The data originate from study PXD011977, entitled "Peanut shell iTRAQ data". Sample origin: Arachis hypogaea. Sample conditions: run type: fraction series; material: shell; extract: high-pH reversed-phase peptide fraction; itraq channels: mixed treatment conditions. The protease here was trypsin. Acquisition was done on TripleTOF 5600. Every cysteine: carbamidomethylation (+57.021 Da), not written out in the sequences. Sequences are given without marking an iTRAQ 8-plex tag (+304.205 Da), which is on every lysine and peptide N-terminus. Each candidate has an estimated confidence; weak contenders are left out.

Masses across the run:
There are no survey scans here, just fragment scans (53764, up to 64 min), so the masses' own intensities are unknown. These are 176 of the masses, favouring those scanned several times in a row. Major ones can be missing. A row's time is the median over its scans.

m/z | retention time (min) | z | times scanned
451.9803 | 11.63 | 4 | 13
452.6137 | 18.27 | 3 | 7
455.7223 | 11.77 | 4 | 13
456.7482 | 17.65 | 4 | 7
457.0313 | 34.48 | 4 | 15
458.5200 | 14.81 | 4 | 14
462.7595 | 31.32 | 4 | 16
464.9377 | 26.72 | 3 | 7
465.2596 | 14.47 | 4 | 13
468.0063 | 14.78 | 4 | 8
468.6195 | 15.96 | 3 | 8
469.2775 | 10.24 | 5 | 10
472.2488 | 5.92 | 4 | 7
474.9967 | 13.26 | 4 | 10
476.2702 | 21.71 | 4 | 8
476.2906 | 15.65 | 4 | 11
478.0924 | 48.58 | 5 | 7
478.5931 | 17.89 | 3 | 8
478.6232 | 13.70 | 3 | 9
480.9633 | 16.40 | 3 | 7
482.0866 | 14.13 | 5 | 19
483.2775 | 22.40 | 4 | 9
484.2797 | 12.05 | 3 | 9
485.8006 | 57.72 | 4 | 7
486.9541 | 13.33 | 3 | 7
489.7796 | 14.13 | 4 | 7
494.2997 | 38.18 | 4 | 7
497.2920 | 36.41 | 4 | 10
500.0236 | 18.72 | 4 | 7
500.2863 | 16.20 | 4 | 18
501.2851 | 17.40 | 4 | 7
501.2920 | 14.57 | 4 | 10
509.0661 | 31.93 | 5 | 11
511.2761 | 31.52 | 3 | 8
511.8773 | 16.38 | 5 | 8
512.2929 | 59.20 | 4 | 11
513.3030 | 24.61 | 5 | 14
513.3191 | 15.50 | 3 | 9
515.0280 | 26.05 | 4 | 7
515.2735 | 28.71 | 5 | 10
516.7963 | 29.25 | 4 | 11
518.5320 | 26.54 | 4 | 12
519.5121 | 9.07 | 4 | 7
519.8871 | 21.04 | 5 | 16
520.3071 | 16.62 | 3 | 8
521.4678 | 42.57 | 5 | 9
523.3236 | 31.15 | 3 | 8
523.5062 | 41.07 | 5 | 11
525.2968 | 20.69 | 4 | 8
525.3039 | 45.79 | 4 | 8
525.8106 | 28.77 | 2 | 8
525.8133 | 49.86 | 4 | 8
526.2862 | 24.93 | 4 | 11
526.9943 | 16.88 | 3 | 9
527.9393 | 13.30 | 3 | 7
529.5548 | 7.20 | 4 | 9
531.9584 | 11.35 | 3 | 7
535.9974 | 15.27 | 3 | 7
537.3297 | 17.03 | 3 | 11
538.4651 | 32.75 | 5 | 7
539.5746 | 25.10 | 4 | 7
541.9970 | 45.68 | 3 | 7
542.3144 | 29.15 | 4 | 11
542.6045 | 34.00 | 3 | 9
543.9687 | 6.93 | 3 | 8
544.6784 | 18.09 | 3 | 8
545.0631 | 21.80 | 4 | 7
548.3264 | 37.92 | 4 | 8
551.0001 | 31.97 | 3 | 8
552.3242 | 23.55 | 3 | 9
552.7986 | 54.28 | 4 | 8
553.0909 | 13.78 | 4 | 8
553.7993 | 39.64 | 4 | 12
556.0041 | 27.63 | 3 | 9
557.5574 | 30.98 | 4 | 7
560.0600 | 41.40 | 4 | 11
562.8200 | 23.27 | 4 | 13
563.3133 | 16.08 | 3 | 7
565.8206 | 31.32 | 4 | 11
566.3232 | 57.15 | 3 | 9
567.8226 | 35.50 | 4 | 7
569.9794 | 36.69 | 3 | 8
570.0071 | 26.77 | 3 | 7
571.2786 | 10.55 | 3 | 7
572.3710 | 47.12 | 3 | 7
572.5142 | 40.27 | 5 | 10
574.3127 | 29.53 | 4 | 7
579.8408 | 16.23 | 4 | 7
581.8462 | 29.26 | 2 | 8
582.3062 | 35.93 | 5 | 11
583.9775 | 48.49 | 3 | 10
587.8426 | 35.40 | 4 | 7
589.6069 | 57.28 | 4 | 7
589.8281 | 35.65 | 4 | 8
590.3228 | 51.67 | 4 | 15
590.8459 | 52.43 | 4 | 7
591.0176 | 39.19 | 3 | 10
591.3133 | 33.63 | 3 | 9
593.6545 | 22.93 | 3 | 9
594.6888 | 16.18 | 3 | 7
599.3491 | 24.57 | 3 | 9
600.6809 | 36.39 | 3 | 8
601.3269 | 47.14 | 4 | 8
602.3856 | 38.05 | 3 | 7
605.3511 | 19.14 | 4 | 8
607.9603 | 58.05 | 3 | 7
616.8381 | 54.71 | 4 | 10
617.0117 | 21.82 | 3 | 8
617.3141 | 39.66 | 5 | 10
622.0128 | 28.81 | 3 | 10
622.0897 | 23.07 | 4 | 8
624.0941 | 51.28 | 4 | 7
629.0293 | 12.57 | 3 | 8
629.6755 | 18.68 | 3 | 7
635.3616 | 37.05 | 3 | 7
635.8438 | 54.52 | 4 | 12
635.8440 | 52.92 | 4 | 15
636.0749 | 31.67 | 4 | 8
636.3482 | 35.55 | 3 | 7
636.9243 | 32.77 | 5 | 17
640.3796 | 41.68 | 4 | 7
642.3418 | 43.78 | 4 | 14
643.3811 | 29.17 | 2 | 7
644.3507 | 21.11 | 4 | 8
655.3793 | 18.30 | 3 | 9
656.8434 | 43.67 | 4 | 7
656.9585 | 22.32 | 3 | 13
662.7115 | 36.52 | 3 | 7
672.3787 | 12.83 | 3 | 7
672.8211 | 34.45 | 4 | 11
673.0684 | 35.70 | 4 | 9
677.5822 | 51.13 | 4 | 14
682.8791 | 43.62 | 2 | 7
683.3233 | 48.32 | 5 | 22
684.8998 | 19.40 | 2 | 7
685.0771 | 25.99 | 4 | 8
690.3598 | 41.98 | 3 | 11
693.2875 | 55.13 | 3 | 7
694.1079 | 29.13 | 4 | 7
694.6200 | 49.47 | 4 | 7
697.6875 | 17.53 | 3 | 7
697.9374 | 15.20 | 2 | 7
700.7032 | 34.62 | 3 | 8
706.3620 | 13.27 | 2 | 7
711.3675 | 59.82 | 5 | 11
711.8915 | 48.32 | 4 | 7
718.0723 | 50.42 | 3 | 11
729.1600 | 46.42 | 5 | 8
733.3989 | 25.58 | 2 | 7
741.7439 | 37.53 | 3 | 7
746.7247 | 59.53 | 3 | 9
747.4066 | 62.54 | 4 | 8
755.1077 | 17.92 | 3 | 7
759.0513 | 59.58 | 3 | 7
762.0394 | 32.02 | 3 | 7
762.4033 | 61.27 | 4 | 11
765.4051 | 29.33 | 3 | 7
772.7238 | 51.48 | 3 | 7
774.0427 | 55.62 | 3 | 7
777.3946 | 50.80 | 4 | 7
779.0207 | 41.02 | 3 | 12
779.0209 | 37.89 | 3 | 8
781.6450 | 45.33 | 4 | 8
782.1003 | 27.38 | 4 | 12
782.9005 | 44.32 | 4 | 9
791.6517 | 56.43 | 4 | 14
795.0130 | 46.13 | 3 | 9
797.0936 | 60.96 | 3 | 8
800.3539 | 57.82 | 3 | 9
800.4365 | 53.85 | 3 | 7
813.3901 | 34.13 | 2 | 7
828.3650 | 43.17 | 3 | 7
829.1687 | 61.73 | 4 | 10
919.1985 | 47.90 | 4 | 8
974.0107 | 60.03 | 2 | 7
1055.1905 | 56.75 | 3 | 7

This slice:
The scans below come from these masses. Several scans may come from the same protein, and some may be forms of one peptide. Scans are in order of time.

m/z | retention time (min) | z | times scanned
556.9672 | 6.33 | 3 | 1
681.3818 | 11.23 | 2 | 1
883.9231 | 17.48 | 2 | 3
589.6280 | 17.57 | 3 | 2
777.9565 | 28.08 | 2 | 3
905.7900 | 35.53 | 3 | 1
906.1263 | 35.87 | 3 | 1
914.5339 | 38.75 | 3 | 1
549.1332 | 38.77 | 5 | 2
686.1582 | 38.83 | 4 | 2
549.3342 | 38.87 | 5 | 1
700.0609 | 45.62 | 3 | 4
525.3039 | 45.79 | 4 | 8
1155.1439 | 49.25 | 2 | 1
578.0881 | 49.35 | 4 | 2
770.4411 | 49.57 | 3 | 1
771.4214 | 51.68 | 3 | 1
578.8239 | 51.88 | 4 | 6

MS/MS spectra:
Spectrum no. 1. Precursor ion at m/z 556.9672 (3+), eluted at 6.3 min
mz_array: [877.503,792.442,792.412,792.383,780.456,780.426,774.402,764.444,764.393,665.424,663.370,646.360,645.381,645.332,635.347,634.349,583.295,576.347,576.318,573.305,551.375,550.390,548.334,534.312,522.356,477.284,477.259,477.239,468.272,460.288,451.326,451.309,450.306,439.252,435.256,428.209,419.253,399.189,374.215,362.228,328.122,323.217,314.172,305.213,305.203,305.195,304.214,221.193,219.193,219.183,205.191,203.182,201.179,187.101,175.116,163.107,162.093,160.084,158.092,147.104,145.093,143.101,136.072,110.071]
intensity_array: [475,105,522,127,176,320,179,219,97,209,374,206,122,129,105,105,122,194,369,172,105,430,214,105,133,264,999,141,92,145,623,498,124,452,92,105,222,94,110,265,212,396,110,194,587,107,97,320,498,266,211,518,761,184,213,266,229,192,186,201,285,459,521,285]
Fragment annotation: 305.213 whole tag, 362.228 b1, 439.252 y5^2, 451.326 y1, 477.259 b2, 548.334 a3, 550.390 y2, 645.332 y9-H2O^2, 663.370 b4, 665.424 y3, 774.402 b5-H2O, 780.426 y4, 792.412 b5, 877.503 y5
Best match: GDVSEPN(+0.98)DVK
Est. probability: 90%
Other contenders: none

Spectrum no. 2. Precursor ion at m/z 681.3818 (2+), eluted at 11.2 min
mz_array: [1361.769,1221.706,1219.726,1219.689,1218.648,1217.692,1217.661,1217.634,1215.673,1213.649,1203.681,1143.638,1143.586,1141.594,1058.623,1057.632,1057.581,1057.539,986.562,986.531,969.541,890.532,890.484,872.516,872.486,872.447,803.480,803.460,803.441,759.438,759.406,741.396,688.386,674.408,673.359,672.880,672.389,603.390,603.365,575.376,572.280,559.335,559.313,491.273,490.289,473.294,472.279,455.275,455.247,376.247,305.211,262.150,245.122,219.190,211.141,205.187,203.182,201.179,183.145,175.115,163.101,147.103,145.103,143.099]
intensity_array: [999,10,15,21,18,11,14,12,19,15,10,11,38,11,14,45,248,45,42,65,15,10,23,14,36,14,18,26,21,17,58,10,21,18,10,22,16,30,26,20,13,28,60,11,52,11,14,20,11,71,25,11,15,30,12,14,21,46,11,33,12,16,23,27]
Fragment annotation: 175.115 y1, 245.122 y2-NH3, 262.150 y2, 305.211 whole tag, 376.247 b1, 472.279 y4, 490.289 b2, 559.313 y5, 575.376 a3, 603.365 b3, 672.389 p-H2O^2, 672.880 p-NH3^2, 674.408 b4, 741.396 y7-H2O, 759.406 y7, 803.460 b5, 872.486 y8, 890.484 b6, 969.541 b7-H2O, 986.531 y9, 1361.769 p
Best match: ANIAESPLSR
Est. probability: 99%
Other contenders: none

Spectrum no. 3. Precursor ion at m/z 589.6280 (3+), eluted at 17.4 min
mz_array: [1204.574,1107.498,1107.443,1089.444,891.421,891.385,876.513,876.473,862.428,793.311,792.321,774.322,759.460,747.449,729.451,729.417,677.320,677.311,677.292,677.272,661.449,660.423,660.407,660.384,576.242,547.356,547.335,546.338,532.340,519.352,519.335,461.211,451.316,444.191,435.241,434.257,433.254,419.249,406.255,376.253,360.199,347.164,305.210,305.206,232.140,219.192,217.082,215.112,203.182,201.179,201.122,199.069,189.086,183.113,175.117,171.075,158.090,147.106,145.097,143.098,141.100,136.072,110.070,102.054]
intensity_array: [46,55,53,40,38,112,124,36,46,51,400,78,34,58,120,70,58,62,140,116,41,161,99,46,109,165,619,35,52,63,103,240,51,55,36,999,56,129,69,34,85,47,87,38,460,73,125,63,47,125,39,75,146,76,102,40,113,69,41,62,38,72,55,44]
Fragment annotation: 102.054 E immonium, 158.090 y1-NH3, 175.117 y1, 183.113 internal IS-H2O, 189.086 internal SE-CO, 201.122 internal IS, 215.112 y2-NH3, 217.082 internal SE, 232.140 y2, 347.164 y3, 406.255 a1, 434.257 b1, 444.191 y4-NH3, 461.211 y4, 519.352 a2, 547.335 b2, 576.242 y5, 660.423 b3, 677.292 y6, 729.451 b4-H2O, 747.449 b4, 792.321 y7, 876.513 b5, 891.385 y8, 1089.444 y10-H2O, 1107.443 y10
Best match: EIISEVDTDNDGR
Est. probability: 99%
Other contenders: none

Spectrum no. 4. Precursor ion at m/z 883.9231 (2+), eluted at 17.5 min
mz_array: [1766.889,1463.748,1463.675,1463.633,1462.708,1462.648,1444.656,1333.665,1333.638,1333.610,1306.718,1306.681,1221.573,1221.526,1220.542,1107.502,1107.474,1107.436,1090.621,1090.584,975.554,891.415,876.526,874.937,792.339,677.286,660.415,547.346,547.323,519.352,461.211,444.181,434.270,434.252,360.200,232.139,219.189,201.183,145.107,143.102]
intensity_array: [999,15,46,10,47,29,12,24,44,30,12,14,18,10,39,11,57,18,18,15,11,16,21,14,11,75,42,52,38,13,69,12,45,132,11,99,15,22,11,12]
The same neutral mass as scan 3, in a different charge state and at about the same time. The peaks in common include scan 3's b1, b2, b3, y2, y4, y6 and y10.
Fragment annotation: 232.139 y2, 434.252 b1, 444.181 y4-NH3, 461.211 y4, 519.352 a2, 547.346 b2, 660.415 b3, 677.286 y6, 874.937 p-H2O^2, 975.554 b6, 1090.584 b7, 1107.436 y10, 1220.542 y11, 1306.681 b9, 1333.610 y12
Best match: EIISEVDTDNDGR
Est. probability: 99%
Other contenders: none

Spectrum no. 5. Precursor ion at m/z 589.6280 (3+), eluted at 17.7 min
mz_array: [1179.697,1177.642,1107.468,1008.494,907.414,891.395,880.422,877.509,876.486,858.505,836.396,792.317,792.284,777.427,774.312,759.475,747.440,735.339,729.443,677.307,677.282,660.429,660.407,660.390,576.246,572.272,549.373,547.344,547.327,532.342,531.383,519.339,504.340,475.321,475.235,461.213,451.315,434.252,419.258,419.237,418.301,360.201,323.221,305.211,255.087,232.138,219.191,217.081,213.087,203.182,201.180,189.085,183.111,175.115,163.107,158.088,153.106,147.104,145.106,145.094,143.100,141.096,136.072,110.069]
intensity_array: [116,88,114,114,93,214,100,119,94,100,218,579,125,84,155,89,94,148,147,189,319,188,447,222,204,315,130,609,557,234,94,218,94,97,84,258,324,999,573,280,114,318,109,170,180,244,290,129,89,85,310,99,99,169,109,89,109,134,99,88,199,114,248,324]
The same precursor as scan 3 and at about the same time. Recurring here: that scan's b3, y1, y2, y4, y5, y6, y7 and y8.
Fragment annotation: 175.115 y1, 232.138 y2, 434.252 b1, 461.213 y4, 519.339 a2, 547.344 b2, 576.246 y5, 660.429 b3, 677.282 y6, 729.443 b4-H2O, 774.312 y7-H2O, 792.317 y7, 858.505 b5-H2O, 876.486 b5, 891.395 y8, 1107.468 y10
Best match: EIISEVDTDNDGR
Est. probability: 99%
Other contenders: none

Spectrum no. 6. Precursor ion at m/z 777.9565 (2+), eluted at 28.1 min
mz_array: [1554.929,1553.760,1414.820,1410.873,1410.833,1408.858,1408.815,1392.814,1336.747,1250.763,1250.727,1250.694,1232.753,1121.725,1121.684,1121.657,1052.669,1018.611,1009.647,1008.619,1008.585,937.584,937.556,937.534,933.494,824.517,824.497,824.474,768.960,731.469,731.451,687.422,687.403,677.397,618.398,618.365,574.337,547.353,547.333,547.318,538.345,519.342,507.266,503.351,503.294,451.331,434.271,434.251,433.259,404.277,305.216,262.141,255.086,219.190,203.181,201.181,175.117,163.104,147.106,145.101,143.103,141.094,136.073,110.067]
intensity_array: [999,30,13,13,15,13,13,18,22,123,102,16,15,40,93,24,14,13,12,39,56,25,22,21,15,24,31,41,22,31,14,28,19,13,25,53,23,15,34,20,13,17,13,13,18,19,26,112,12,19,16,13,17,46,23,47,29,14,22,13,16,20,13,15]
Fragment annotation: 175.117 y1, 434.251 b1, 503.294 y5, 519.342 a2, 547.333 b2, 574.337 y6, 618.365 b3, 687.422 y7, 731.469 b4, 768.960 p-H2O^2, 824.474 y8, 937.556 y9, 1008.585 y10, 1121.657 b8-H2O, 1121.684 y11, 1554.929 p
Best match: EIALHLASLGAR
Est. probability: 99%
Other contenders: none

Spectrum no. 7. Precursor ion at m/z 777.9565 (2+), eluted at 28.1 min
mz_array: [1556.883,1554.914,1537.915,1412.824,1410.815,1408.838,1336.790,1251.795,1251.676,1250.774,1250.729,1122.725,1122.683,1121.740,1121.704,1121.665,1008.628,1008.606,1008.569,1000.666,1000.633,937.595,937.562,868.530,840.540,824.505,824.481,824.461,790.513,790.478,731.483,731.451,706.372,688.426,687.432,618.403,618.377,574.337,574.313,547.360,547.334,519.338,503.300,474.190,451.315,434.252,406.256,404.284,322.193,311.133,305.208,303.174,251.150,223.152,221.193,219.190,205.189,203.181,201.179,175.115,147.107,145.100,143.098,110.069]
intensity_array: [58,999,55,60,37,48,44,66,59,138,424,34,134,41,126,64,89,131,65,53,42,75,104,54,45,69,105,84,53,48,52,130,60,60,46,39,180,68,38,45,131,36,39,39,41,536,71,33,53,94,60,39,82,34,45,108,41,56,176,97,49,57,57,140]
The same precursor as scan 6 and at about the same time. Recurring here: that scan's b4, y1, y5, y6, y8, y9, y10 and y11.
Fragment annotation: 110.069 H immonium, 175.115 y1, 303.174 y3, 406.256 a1, 434.252 b1, 503.300 y5, 519.338 a2, 547.334 b2, 574.337 y6, 618.377 b3, 731.451 b4, 824.481 y8, 868.530 b5, 937.562 y9, 1008.606 y10, 1121.665 y11
Best match: EIALHLASLGAR
Est. probability: 99%
Other contenders: none

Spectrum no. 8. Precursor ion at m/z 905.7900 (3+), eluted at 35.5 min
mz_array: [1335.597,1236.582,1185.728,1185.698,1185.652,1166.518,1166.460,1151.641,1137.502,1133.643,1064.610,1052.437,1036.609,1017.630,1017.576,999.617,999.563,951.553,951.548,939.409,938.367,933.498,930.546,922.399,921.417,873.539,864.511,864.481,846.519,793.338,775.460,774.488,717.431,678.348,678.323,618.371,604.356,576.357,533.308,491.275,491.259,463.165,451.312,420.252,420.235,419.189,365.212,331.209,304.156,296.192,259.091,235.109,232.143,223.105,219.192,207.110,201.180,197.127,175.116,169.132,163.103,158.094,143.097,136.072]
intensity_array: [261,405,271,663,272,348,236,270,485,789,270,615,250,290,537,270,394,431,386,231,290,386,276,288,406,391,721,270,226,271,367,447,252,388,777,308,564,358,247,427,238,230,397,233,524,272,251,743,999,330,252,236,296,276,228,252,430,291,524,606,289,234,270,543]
Fragment annotation: 158.094 y1-NH3, 175.116 y1, 232.143 y2, 331.209 y3, 420.235 b1, 491.275 b2, 576.357 a3, 604.356 b3, 678.323 y6, 717.431 b4, 873.539 b6, 930.546 b7, 999.563 b8-H2O, 1017.576 b8, 1185.698 b10
Best match: DAILGVGSPAPVVVSEGANTMDVGR
Est. probability: 99%
Other contenders: none

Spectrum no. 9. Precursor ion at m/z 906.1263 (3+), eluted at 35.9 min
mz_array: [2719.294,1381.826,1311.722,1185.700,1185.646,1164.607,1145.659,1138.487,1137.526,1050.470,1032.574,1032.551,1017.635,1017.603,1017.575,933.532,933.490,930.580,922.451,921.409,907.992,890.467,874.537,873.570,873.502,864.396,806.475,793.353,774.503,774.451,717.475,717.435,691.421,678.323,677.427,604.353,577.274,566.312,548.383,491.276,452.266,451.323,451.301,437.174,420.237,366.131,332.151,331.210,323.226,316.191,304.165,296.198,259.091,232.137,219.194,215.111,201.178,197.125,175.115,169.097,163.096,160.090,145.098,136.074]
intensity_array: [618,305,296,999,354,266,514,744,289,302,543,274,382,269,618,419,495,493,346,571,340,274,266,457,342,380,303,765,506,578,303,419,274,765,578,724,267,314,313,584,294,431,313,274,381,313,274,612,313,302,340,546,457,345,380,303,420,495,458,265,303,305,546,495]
Compared with scan 8, this peptide measures about 1.01 Da heavier. Recurring here: scan 8's b2, b3, b4, b8, b10, y2, y3 and y6.
Fragment annotation: 215.111 y2-NH3, 232.137 y2, 296.198 internal PVV, 331.210 y3, 420.237 b1, 491.276 b2, 577.274 y5, 604.353 b3, 678.323 y6, 717.435 b4, 774.451 b5, 793.353 y7, 864.396 y8, 921.409 y9, 922.451 y19^2, 1017.575 b8, 1050.470 y10, 1185.700 b10, 1381.826 b12
Best match: DAILGVGSPAPVVVSEGAN(+0.98)TMDVGR
Est. probability: 99%
Other contenders: none

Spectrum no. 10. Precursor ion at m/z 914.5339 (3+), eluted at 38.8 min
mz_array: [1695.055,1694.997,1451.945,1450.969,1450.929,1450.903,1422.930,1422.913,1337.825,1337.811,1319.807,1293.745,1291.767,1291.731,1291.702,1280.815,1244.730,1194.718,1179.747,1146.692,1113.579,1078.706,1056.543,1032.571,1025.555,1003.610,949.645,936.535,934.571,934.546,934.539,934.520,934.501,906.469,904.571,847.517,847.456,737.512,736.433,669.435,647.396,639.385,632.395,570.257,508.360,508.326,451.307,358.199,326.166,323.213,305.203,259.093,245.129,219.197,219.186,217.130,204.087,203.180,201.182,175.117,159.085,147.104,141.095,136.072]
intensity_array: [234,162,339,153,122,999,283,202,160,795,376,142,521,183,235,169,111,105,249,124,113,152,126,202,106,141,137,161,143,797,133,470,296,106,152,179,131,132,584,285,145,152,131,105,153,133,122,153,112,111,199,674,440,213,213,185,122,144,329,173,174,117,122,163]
Fragment annotation: 632.395 b6-NH3^2, 639.385 y3, 736.433 y4, 737.512 b1, 904.571 b11^2, 934.539 y6, 1003.610 b13^2, 1078.706 b4, 1179.747 b5, 1280.815 b6, 1291.731 y9, 1319.807 b7-H2O, 1337.825 b7, 1422.913 a8, 1450.903 b8, 1695.055 b10
Best match: KLVETTGIPFLPTPMGK
Est. probability: 99%
Other contenders: none

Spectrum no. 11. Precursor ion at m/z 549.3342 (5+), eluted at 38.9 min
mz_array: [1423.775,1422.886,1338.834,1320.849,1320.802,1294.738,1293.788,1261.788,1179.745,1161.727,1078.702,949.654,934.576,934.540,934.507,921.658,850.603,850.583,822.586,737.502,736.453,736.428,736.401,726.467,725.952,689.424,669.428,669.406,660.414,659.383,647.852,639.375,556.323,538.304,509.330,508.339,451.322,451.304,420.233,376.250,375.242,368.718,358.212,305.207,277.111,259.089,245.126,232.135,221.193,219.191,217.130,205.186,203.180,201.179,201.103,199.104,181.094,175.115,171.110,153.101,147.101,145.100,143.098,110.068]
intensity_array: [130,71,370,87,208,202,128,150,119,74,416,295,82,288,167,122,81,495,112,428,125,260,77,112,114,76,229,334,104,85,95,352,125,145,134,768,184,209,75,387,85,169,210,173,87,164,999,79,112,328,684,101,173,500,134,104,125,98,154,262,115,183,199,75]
Fragment annotation: 358.212 internal IPF, 368.718 y4^2, 451.322 y1, 508.339 y2, 639.375 y3, 660.414 b7-H2O^2, 669.406 b7^2, 725.952 b8^2, 736.428 y4, 737.502 b1, 822.586 a2, 850.603 b2, 921.658 a3, 934.540 y6, 949.654 b3, 1078.702 b4, 1161.727 b5-H2O, 1179.745 b5, 1320.802 b7-NH3
Best match: KLVETTGIPFLPTPMGK via the M+1 peak
Est. probability: 99%
Other contenders: none

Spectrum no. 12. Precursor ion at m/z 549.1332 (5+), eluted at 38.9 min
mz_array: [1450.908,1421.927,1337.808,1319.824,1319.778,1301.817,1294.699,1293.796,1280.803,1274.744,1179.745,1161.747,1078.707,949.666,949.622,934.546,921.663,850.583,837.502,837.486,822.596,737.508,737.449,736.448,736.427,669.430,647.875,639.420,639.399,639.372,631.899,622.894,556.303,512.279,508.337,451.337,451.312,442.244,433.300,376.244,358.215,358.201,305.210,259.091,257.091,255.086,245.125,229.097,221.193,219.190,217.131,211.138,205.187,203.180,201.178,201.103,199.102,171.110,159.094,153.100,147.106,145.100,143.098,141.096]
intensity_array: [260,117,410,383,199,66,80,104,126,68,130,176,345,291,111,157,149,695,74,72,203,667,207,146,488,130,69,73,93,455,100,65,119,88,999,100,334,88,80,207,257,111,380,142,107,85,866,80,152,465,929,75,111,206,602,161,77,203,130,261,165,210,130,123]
Same neutral mass as scan 10, at another charge and at about the same time. Shared peaks include scan 10's b4, b5, b6, b7, b8, y3, y4 and y6.
Fragment annotation: 171.110 internal GI, 217.131 internal PF-CO, 245.125 internal PF, 305.210 whole tag, 451.312 y1, 508.337 y2, 631.899 b6-H2O^2, 639.372 y3, 736.427 y4, 737.508 b1, 822.596 a2, 837.486 y5, 850.583 b2, 921.663 a3, 934.546 y6, 949.666 b3, 1078.707 b4, 1161.747 b5-H2O, 1179.745 b5, 1280.803 b6, 1319.824 b7-H2O, 1337.808 b7, 1450.908 b8
Best match: KLVETTGIPFLPTPMGK
Est. probability: 99%
Other contenders: none

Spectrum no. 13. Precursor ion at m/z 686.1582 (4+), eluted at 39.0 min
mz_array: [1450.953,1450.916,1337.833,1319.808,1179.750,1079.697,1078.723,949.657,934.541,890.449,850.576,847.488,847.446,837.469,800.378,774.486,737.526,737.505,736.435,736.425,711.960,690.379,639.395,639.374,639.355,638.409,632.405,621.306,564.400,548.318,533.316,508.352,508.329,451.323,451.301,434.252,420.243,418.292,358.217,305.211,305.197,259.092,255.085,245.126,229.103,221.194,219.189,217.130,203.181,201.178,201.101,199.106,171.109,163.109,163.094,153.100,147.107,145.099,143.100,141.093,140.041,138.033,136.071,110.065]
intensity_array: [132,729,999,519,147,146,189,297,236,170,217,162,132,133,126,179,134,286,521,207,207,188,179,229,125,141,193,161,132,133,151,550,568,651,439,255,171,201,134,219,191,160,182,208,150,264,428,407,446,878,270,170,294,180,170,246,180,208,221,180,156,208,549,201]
Same neutral mass as scan 10, in a different charge state and at about the same time. The peaks in common include that scan's b1, b4, b5, b7, b8, y3, y4 and y6.
Fragment annotation: 305.211 whole tag, 451.323 y1, 639.374 y3, 736.435 y4, 737.505 b1, 774.486 b9^2, 837.469 y5, 934.541 y6, 949.657 b3, 1078.723 b4, 1179.750 b5, 1319.808 b7-H2O, 1337.833 b7, 1450.916 b8
Best match: KLVETTGIPFLPTPMGK
Est. probability: 99%
Other contenders: none

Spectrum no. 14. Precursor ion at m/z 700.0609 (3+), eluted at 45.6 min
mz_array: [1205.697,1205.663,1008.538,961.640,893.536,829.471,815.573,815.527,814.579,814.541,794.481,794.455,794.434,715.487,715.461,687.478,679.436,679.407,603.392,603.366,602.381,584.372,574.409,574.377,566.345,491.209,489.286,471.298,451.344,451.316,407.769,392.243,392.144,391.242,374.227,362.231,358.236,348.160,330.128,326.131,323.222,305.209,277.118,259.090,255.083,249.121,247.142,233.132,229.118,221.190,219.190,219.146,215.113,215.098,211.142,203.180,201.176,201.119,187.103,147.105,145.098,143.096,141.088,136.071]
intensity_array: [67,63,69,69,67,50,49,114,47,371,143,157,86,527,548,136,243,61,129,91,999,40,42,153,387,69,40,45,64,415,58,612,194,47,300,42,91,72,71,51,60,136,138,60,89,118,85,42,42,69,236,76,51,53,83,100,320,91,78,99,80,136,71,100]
Fragment annotation: 211.142 internal PI, 229.118 internal DL, 247.142 internal VF, 249.121 internal FE-CO, 277.118 internal FE, 330.128 internal DVD, 392.144 internal FED, 392.243 b1, 451.316 y1, 566.345 y2, 574.377 a3, 584.372 b3-H2O, 602.381 b3, 679.436 y3, 715.461 b4, 794.455 y4, 814.541 b5, 893.536 y5, 1008.538 y6, 1205.663 b8
Best match: SPIIVFEDVDLDK
Est. probability: 99%
Other contenders: none

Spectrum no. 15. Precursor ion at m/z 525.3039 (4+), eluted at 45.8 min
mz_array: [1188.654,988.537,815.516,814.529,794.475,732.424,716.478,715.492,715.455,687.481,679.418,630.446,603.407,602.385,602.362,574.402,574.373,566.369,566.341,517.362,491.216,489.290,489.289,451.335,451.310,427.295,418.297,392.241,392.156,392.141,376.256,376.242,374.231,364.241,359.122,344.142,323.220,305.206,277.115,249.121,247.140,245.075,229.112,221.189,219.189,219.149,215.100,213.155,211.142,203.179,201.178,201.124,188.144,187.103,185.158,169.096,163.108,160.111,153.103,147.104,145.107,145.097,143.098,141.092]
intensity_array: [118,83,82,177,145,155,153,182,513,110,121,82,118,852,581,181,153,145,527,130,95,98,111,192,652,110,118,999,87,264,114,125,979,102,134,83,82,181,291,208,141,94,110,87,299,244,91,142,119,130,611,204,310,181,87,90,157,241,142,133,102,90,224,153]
The same neutral mass as scan 14, at another charge and at about the same time. Recurring here: that scan's b1, b3, b4, b5, y1 and y2.
Fragment annotation: 344.142 internal EDV, 364.241 a1, 392.141 internal FED, 392.241 b1, 451.310 y1, 489.290 b2, 566.341 y2, 574.373 a3, 602.385 b3, 679.418 y3, 715.455 b4, 814.529 b5
Best match: SPIIVFEDVDLDK
Est. probability: 99%
Other contenders: none

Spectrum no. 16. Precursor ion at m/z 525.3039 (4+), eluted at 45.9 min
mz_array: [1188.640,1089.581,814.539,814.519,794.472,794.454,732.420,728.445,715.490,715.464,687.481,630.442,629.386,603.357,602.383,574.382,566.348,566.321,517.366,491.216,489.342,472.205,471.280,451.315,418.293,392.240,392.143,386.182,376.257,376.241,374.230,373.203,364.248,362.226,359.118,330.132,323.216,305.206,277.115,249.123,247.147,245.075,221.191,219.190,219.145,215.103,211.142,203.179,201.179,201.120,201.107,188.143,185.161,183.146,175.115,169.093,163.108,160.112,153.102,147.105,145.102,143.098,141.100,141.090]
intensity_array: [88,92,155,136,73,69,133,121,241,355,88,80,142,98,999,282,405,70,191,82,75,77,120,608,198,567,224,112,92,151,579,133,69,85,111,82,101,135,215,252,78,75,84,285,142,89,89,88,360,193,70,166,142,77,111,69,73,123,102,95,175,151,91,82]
The same precursor as scan 15 and at about the same time. Shared peaks include that scan's b1, b3, b4, b5, y1 and y2.
Fragment annotation: 330.132 internal DVD, 364.248 a1, 392.143 internal FED, 392.240 b1, 451.315 y1, 471.280 b2-H2O, 491.216 internal VFED, 566.348 y2, 574.382 a3, 602.383 b3, 715.464 b4, 794.454 y4, 814.539 b5
Best match: SPIIVFEDVDLDK
Est. probability: 99%
Other contenders: none

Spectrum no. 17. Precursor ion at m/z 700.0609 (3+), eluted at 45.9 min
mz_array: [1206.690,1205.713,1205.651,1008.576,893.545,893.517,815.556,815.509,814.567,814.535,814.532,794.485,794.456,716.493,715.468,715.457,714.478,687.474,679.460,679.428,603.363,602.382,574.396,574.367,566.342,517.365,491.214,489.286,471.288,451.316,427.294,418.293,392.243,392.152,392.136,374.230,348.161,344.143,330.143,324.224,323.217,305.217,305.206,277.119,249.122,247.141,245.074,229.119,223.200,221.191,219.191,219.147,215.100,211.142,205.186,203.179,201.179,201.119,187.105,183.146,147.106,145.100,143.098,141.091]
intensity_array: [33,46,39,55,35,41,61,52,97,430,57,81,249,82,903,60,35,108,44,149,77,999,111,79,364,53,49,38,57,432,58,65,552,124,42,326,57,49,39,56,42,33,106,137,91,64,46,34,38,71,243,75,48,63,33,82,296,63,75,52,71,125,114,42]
Same precursor as scan 14 and at about the same time. The peaks in common include that scan's b4, b5, b8, y1, y2, y3, y4 and y5.
Fragment annotation: 211.142 internal PI, 215.100 internal DV, 219.147 internal VF-CO, 229.119 internal DL, 245.074 internal ED, 247.141 internal VF, 249.122 internal FE-CO, 277.119 internal FE, 324.224 internal PII, 344.143 internal EDV, 392.243 b1, 451.316 y1, 471.288 b2-H2O, 491.214 internal VFED, 566.342 y2, 574.396 a3, 602.382 b3, 679.428 y3, 715.468 b4, 794.456 y4, 814.535 b5, 893.517 y5, 1205.651 b8
Best match: SPIIVFEDVDLDK
Est. probability: 99%
Other contenders: none

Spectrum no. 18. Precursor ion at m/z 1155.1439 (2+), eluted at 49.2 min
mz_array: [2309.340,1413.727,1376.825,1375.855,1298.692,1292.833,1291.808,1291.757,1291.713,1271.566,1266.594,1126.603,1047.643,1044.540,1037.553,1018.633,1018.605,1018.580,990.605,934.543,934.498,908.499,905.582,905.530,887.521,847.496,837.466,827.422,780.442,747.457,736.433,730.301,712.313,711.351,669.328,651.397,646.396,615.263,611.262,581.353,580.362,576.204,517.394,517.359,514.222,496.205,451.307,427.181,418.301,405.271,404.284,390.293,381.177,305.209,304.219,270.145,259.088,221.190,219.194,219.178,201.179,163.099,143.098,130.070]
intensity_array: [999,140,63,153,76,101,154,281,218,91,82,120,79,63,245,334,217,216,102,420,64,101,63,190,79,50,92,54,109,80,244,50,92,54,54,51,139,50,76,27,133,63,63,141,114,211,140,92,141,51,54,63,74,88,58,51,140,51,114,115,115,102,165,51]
Compared with scan 10, the neutral mass is about 432.31 Da lighter. Recurring here: that scan's y4, y6 and y9. Shifted by that mass: scan 10's b4 to 646.396 (b3 here), b5 to 747.457 (b4 here), b7 to 905.530 (b6 here), b8 to 1018.605 (b7 here).
Fragment annotation: 418.301 b1, 517.359 b2, 646.396 b3, 736.433 y4, 747.457 b4, 837.466 y5, 887.521 b6-H2O, 905.530 b6, 934.543 y6, 1018.605 b7, 1291.757 y9, 2309.340 p
Best match: LVETTGIPFLPTPMGK
Est. probability: 99%
Other contenders: none

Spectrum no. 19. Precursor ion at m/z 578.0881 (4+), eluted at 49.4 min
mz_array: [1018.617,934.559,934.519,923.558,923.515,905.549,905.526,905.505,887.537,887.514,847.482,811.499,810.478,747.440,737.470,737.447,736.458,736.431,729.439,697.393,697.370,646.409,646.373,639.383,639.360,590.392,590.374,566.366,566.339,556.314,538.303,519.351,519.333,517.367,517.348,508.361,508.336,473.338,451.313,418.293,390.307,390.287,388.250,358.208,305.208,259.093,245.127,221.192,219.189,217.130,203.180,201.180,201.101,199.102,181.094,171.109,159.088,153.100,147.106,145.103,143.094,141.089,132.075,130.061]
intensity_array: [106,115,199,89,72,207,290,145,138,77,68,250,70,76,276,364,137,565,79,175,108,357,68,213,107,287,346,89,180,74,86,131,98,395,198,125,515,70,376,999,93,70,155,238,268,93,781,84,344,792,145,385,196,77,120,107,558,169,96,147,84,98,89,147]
Same neutral mass as scan 18, in a different charge state and at about the same time. Recurring here: scan 18's b1, b2, b3, b6, b7 and y4.
Fragment annotation: 390.307 a1, 418.293 b1, 451.313 y1, 508.336 y2, 517.367 b2, 556.314 internal PFLPT, 639.383 y3, 646.373 y9^2, 646.409 b3, 729.439 b4-H2O, 736.431 y4, 887.514 b6-H2O, 905.526 b6, 934.519 y6, 1018.617 b7
Best match: LVETTGIPFLPTPMGK
Est. probability: 99%
Other contenders: none

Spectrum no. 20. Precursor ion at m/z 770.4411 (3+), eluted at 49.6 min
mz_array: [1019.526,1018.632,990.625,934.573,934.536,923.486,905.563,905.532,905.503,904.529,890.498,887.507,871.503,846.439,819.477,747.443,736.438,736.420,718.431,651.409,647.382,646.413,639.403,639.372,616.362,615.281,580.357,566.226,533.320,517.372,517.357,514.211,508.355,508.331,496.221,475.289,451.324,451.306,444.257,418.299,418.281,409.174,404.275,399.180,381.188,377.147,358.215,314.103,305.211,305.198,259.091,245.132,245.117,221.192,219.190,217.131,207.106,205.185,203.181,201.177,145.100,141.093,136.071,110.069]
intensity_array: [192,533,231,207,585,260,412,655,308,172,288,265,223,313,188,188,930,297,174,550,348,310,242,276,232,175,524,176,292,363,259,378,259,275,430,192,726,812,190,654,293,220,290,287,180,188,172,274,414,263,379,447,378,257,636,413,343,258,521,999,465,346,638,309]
The same neutral mass as scan 19, in a different charge state and at about the same time. Shared peaks include that scan's b3, b6, b7, y1, y2, y3, y4 and y6.
Fragment annotation: 358.215 internal IPF, 418.299 b1, 451.324 y1, 508.331 y2, 517.372 b2, 639.372 y3, 646.413 b3, 718.431 y4-H2O, 736.438 y4, 747.443 b4, 819.477 y5-H2O, 887.507 b6-H2O, 905.532 b6, 934.536 y6, 990.625 a7, 1018.632 b7
Best match: LVETTGIPFLPTPMGK
Est. probability: 99%
Other contenders: none

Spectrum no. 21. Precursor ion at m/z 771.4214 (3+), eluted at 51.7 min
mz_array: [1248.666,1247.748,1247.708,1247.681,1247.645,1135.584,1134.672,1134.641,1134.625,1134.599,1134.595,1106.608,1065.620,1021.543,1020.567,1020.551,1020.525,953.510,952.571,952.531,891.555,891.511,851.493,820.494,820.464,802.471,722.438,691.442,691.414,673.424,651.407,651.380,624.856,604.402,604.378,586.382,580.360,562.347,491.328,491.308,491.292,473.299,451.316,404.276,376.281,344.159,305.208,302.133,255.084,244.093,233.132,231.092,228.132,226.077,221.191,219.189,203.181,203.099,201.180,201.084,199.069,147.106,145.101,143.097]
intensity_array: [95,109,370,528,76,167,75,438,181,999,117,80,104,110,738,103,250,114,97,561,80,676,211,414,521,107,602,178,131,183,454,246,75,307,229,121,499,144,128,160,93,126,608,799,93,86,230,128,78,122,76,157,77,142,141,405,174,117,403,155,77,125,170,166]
Fragment annotation: 244.093 internal EN, 302.133 internal TEA, 376.281 a1, 404.276 b1, 451.316 y1, 473.299 b2-H2O, 491.308 b2, 562.347 y2-H2O, 580.360 y2, 586.382 b3-H2O, 604.402 b3, 651.407 y3, 673.424 b4-H2O, 691.442 b4, 722.438 y4, 802.471 b5-H2O, 820.464 b5, 851.493 y5, 891.511 b6, 952.531 y6, 1020.551 b7, 1065.620 y7, 1106.608 a8, 1134.595 b8, 1247.681 b9
Best match: VSLSEAENLITEAAEK
Est. probability: 99%
Other contenders: none

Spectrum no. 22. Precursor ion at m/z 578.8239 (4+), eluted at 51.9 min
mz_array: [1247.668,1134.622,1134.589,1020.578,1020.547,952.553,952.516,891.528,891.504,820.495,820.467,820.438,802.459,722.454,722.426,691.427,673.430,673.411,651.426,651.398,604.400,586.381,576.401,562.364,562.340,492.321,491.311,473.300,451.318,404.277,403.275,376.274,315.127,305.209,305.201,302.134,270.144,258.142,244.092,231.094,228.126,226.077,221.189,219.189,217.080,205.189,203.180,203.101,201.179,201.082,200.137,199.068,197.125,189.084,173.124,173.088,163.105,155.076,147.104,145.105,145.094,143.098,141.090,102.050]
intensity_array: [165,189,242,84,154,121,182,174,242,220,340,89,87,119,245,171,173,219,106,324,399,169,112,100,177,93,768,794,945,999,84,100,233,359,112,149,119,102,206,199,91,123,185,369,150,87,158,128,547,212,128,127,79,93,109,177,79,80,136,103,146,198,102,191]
The same neutral mass as scan 21, at another charge and at about the same time. Recurring here: scan 21's b6, b7, b8, b9, y1, y3, y4 and y6.
Fragment annotation: 189.084 internal SE-CO, 217.080 internal SE, 244.092 internal EN, 302.134 internal TEA, 305.209 whole tag, 315.127 internal AEN, 404.277 b1, 451.318 y1, 473.300 b2-H2O, 491.311 b2, 562.340 y2-H2O, 576.401 a3, 586.381 b3-H2O, 604.400 b3, 651.398 y3, 673.411 b4-H2O, 691.427 b4, 722.426 y4, 802.459 b5-H2O, 820.467 b5, 891.504 b6, 952.516 y6, 1020.547 b7, 1134.589 b8, 1247.668 b9
Best match: VSLSEAENLITEAAEK
Est. probability: 99%
Other contenders: none

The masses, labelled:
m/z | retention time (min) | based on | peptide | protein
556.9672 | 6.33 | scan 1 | GDVSEPN(+0.98)DVK | Ketoreductase domain-containing protein (A0A445CT02)
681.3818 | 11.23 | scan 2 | ANIAESPLSR | Ketoreductase domain-containing protein (A0A445CT02)
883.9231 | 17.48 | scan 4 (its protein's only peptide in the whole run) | EIISEVDTDNDGR | non-specific serine/threonine protein kinase (A0A445DJR0) (rests on one peptide)
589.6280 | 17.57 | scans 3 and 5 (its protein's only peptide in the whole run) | EIISEVDTDNDGR | non-specific serine/threonine protein kinase (A0A445DJR0) (rests on one peptide)
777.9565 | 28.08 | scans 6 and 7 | EIALHLASLGAR | Ketoreductase domain-containing protein (A0A445CT02)
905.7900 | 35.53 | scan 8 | DAILGVGSPAPVVVSEGANTMDVGR | 2-hydroxyacyl-CoA lyase (A0A444YYV3)
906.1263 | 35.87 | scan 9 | DAILGVGSPAPVVVSEGAN(+0.98)TMDVGR | 2-hydroxyacyl-CoA lyase (A0A444YYV3)
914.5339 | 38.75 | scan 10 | KLVETTGIPFLPTPMGK | 2-hydroxyacyl-CoA lyase (A0A444YYV3)
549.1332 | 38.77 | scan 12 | KLVETTGIPFLPTPMGK | 2-hydroxyacyl-CoA lyase (A0A444YYV3)
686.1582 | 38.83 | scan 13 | KLVETTGIPFLPTPMGK | 2-hydroxyacyl-CoA lyase (A0A444YYV3)
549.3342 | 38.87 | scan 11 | KLVETTGIPFLPTPMGK via the M+1 peak | 2-hydroxyacyl-CoA lyase (A0A444YYV3)
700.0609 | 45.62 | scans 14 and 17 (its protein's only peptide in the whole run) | SPIIVFEDVDLDK | aminobutyraldehyde dehydrogenase (A0A445B0H8) (rests on one peptide)
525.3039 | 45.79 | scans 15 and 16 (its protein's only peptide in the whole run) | SPIIVFEDVDLDK | aminobutyraldehyde dehydrogenase (A0A445B0H8) (rests on one peptide)
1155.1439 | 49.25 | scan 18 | LVETTGIPFLPTPMGK | 2-hydroxyacyl-CoA lyase (A0A444YYV3)
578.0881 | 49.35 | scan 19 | LVETTGIPFLPTPMGK | 2-hydroxyacyl-CoA lyase (A0A444YYV3)
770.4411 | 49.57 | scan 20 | LVETTGIPFLPTPMGK | 2-hydroxyacyl-CoA lyase (A0A444YYV3)
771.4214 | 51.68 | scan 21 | VSLSEAENLITEAAEK | 2-hydroxyacyl-CoA lyase (A0A444YYV3)
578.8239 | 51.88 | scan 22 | VSLSEAENLITEAAEK | 2-hydroxyacyl-CoA lyase (A0A444YYV3)

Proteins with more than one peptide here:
- Scans 1, 2, 6 and 7: 3 peptides of Ketoreductase domain-containing protein (Ahy_A06g029270, A0A445CT02). These scans cover residues 22-33, 70-79 and 215-224 of its 258 residues.
- Scans 8, 9, 10, 11, 12, 13, 18, 19, 20, 21 and 22: 4 peptides of 2-hydroxyacyl-CoA lyase (Ahy_B05g074426, A0A444YYV3). These scans cover residues 170-185, 236-252 and 386-410 of its 570 residues.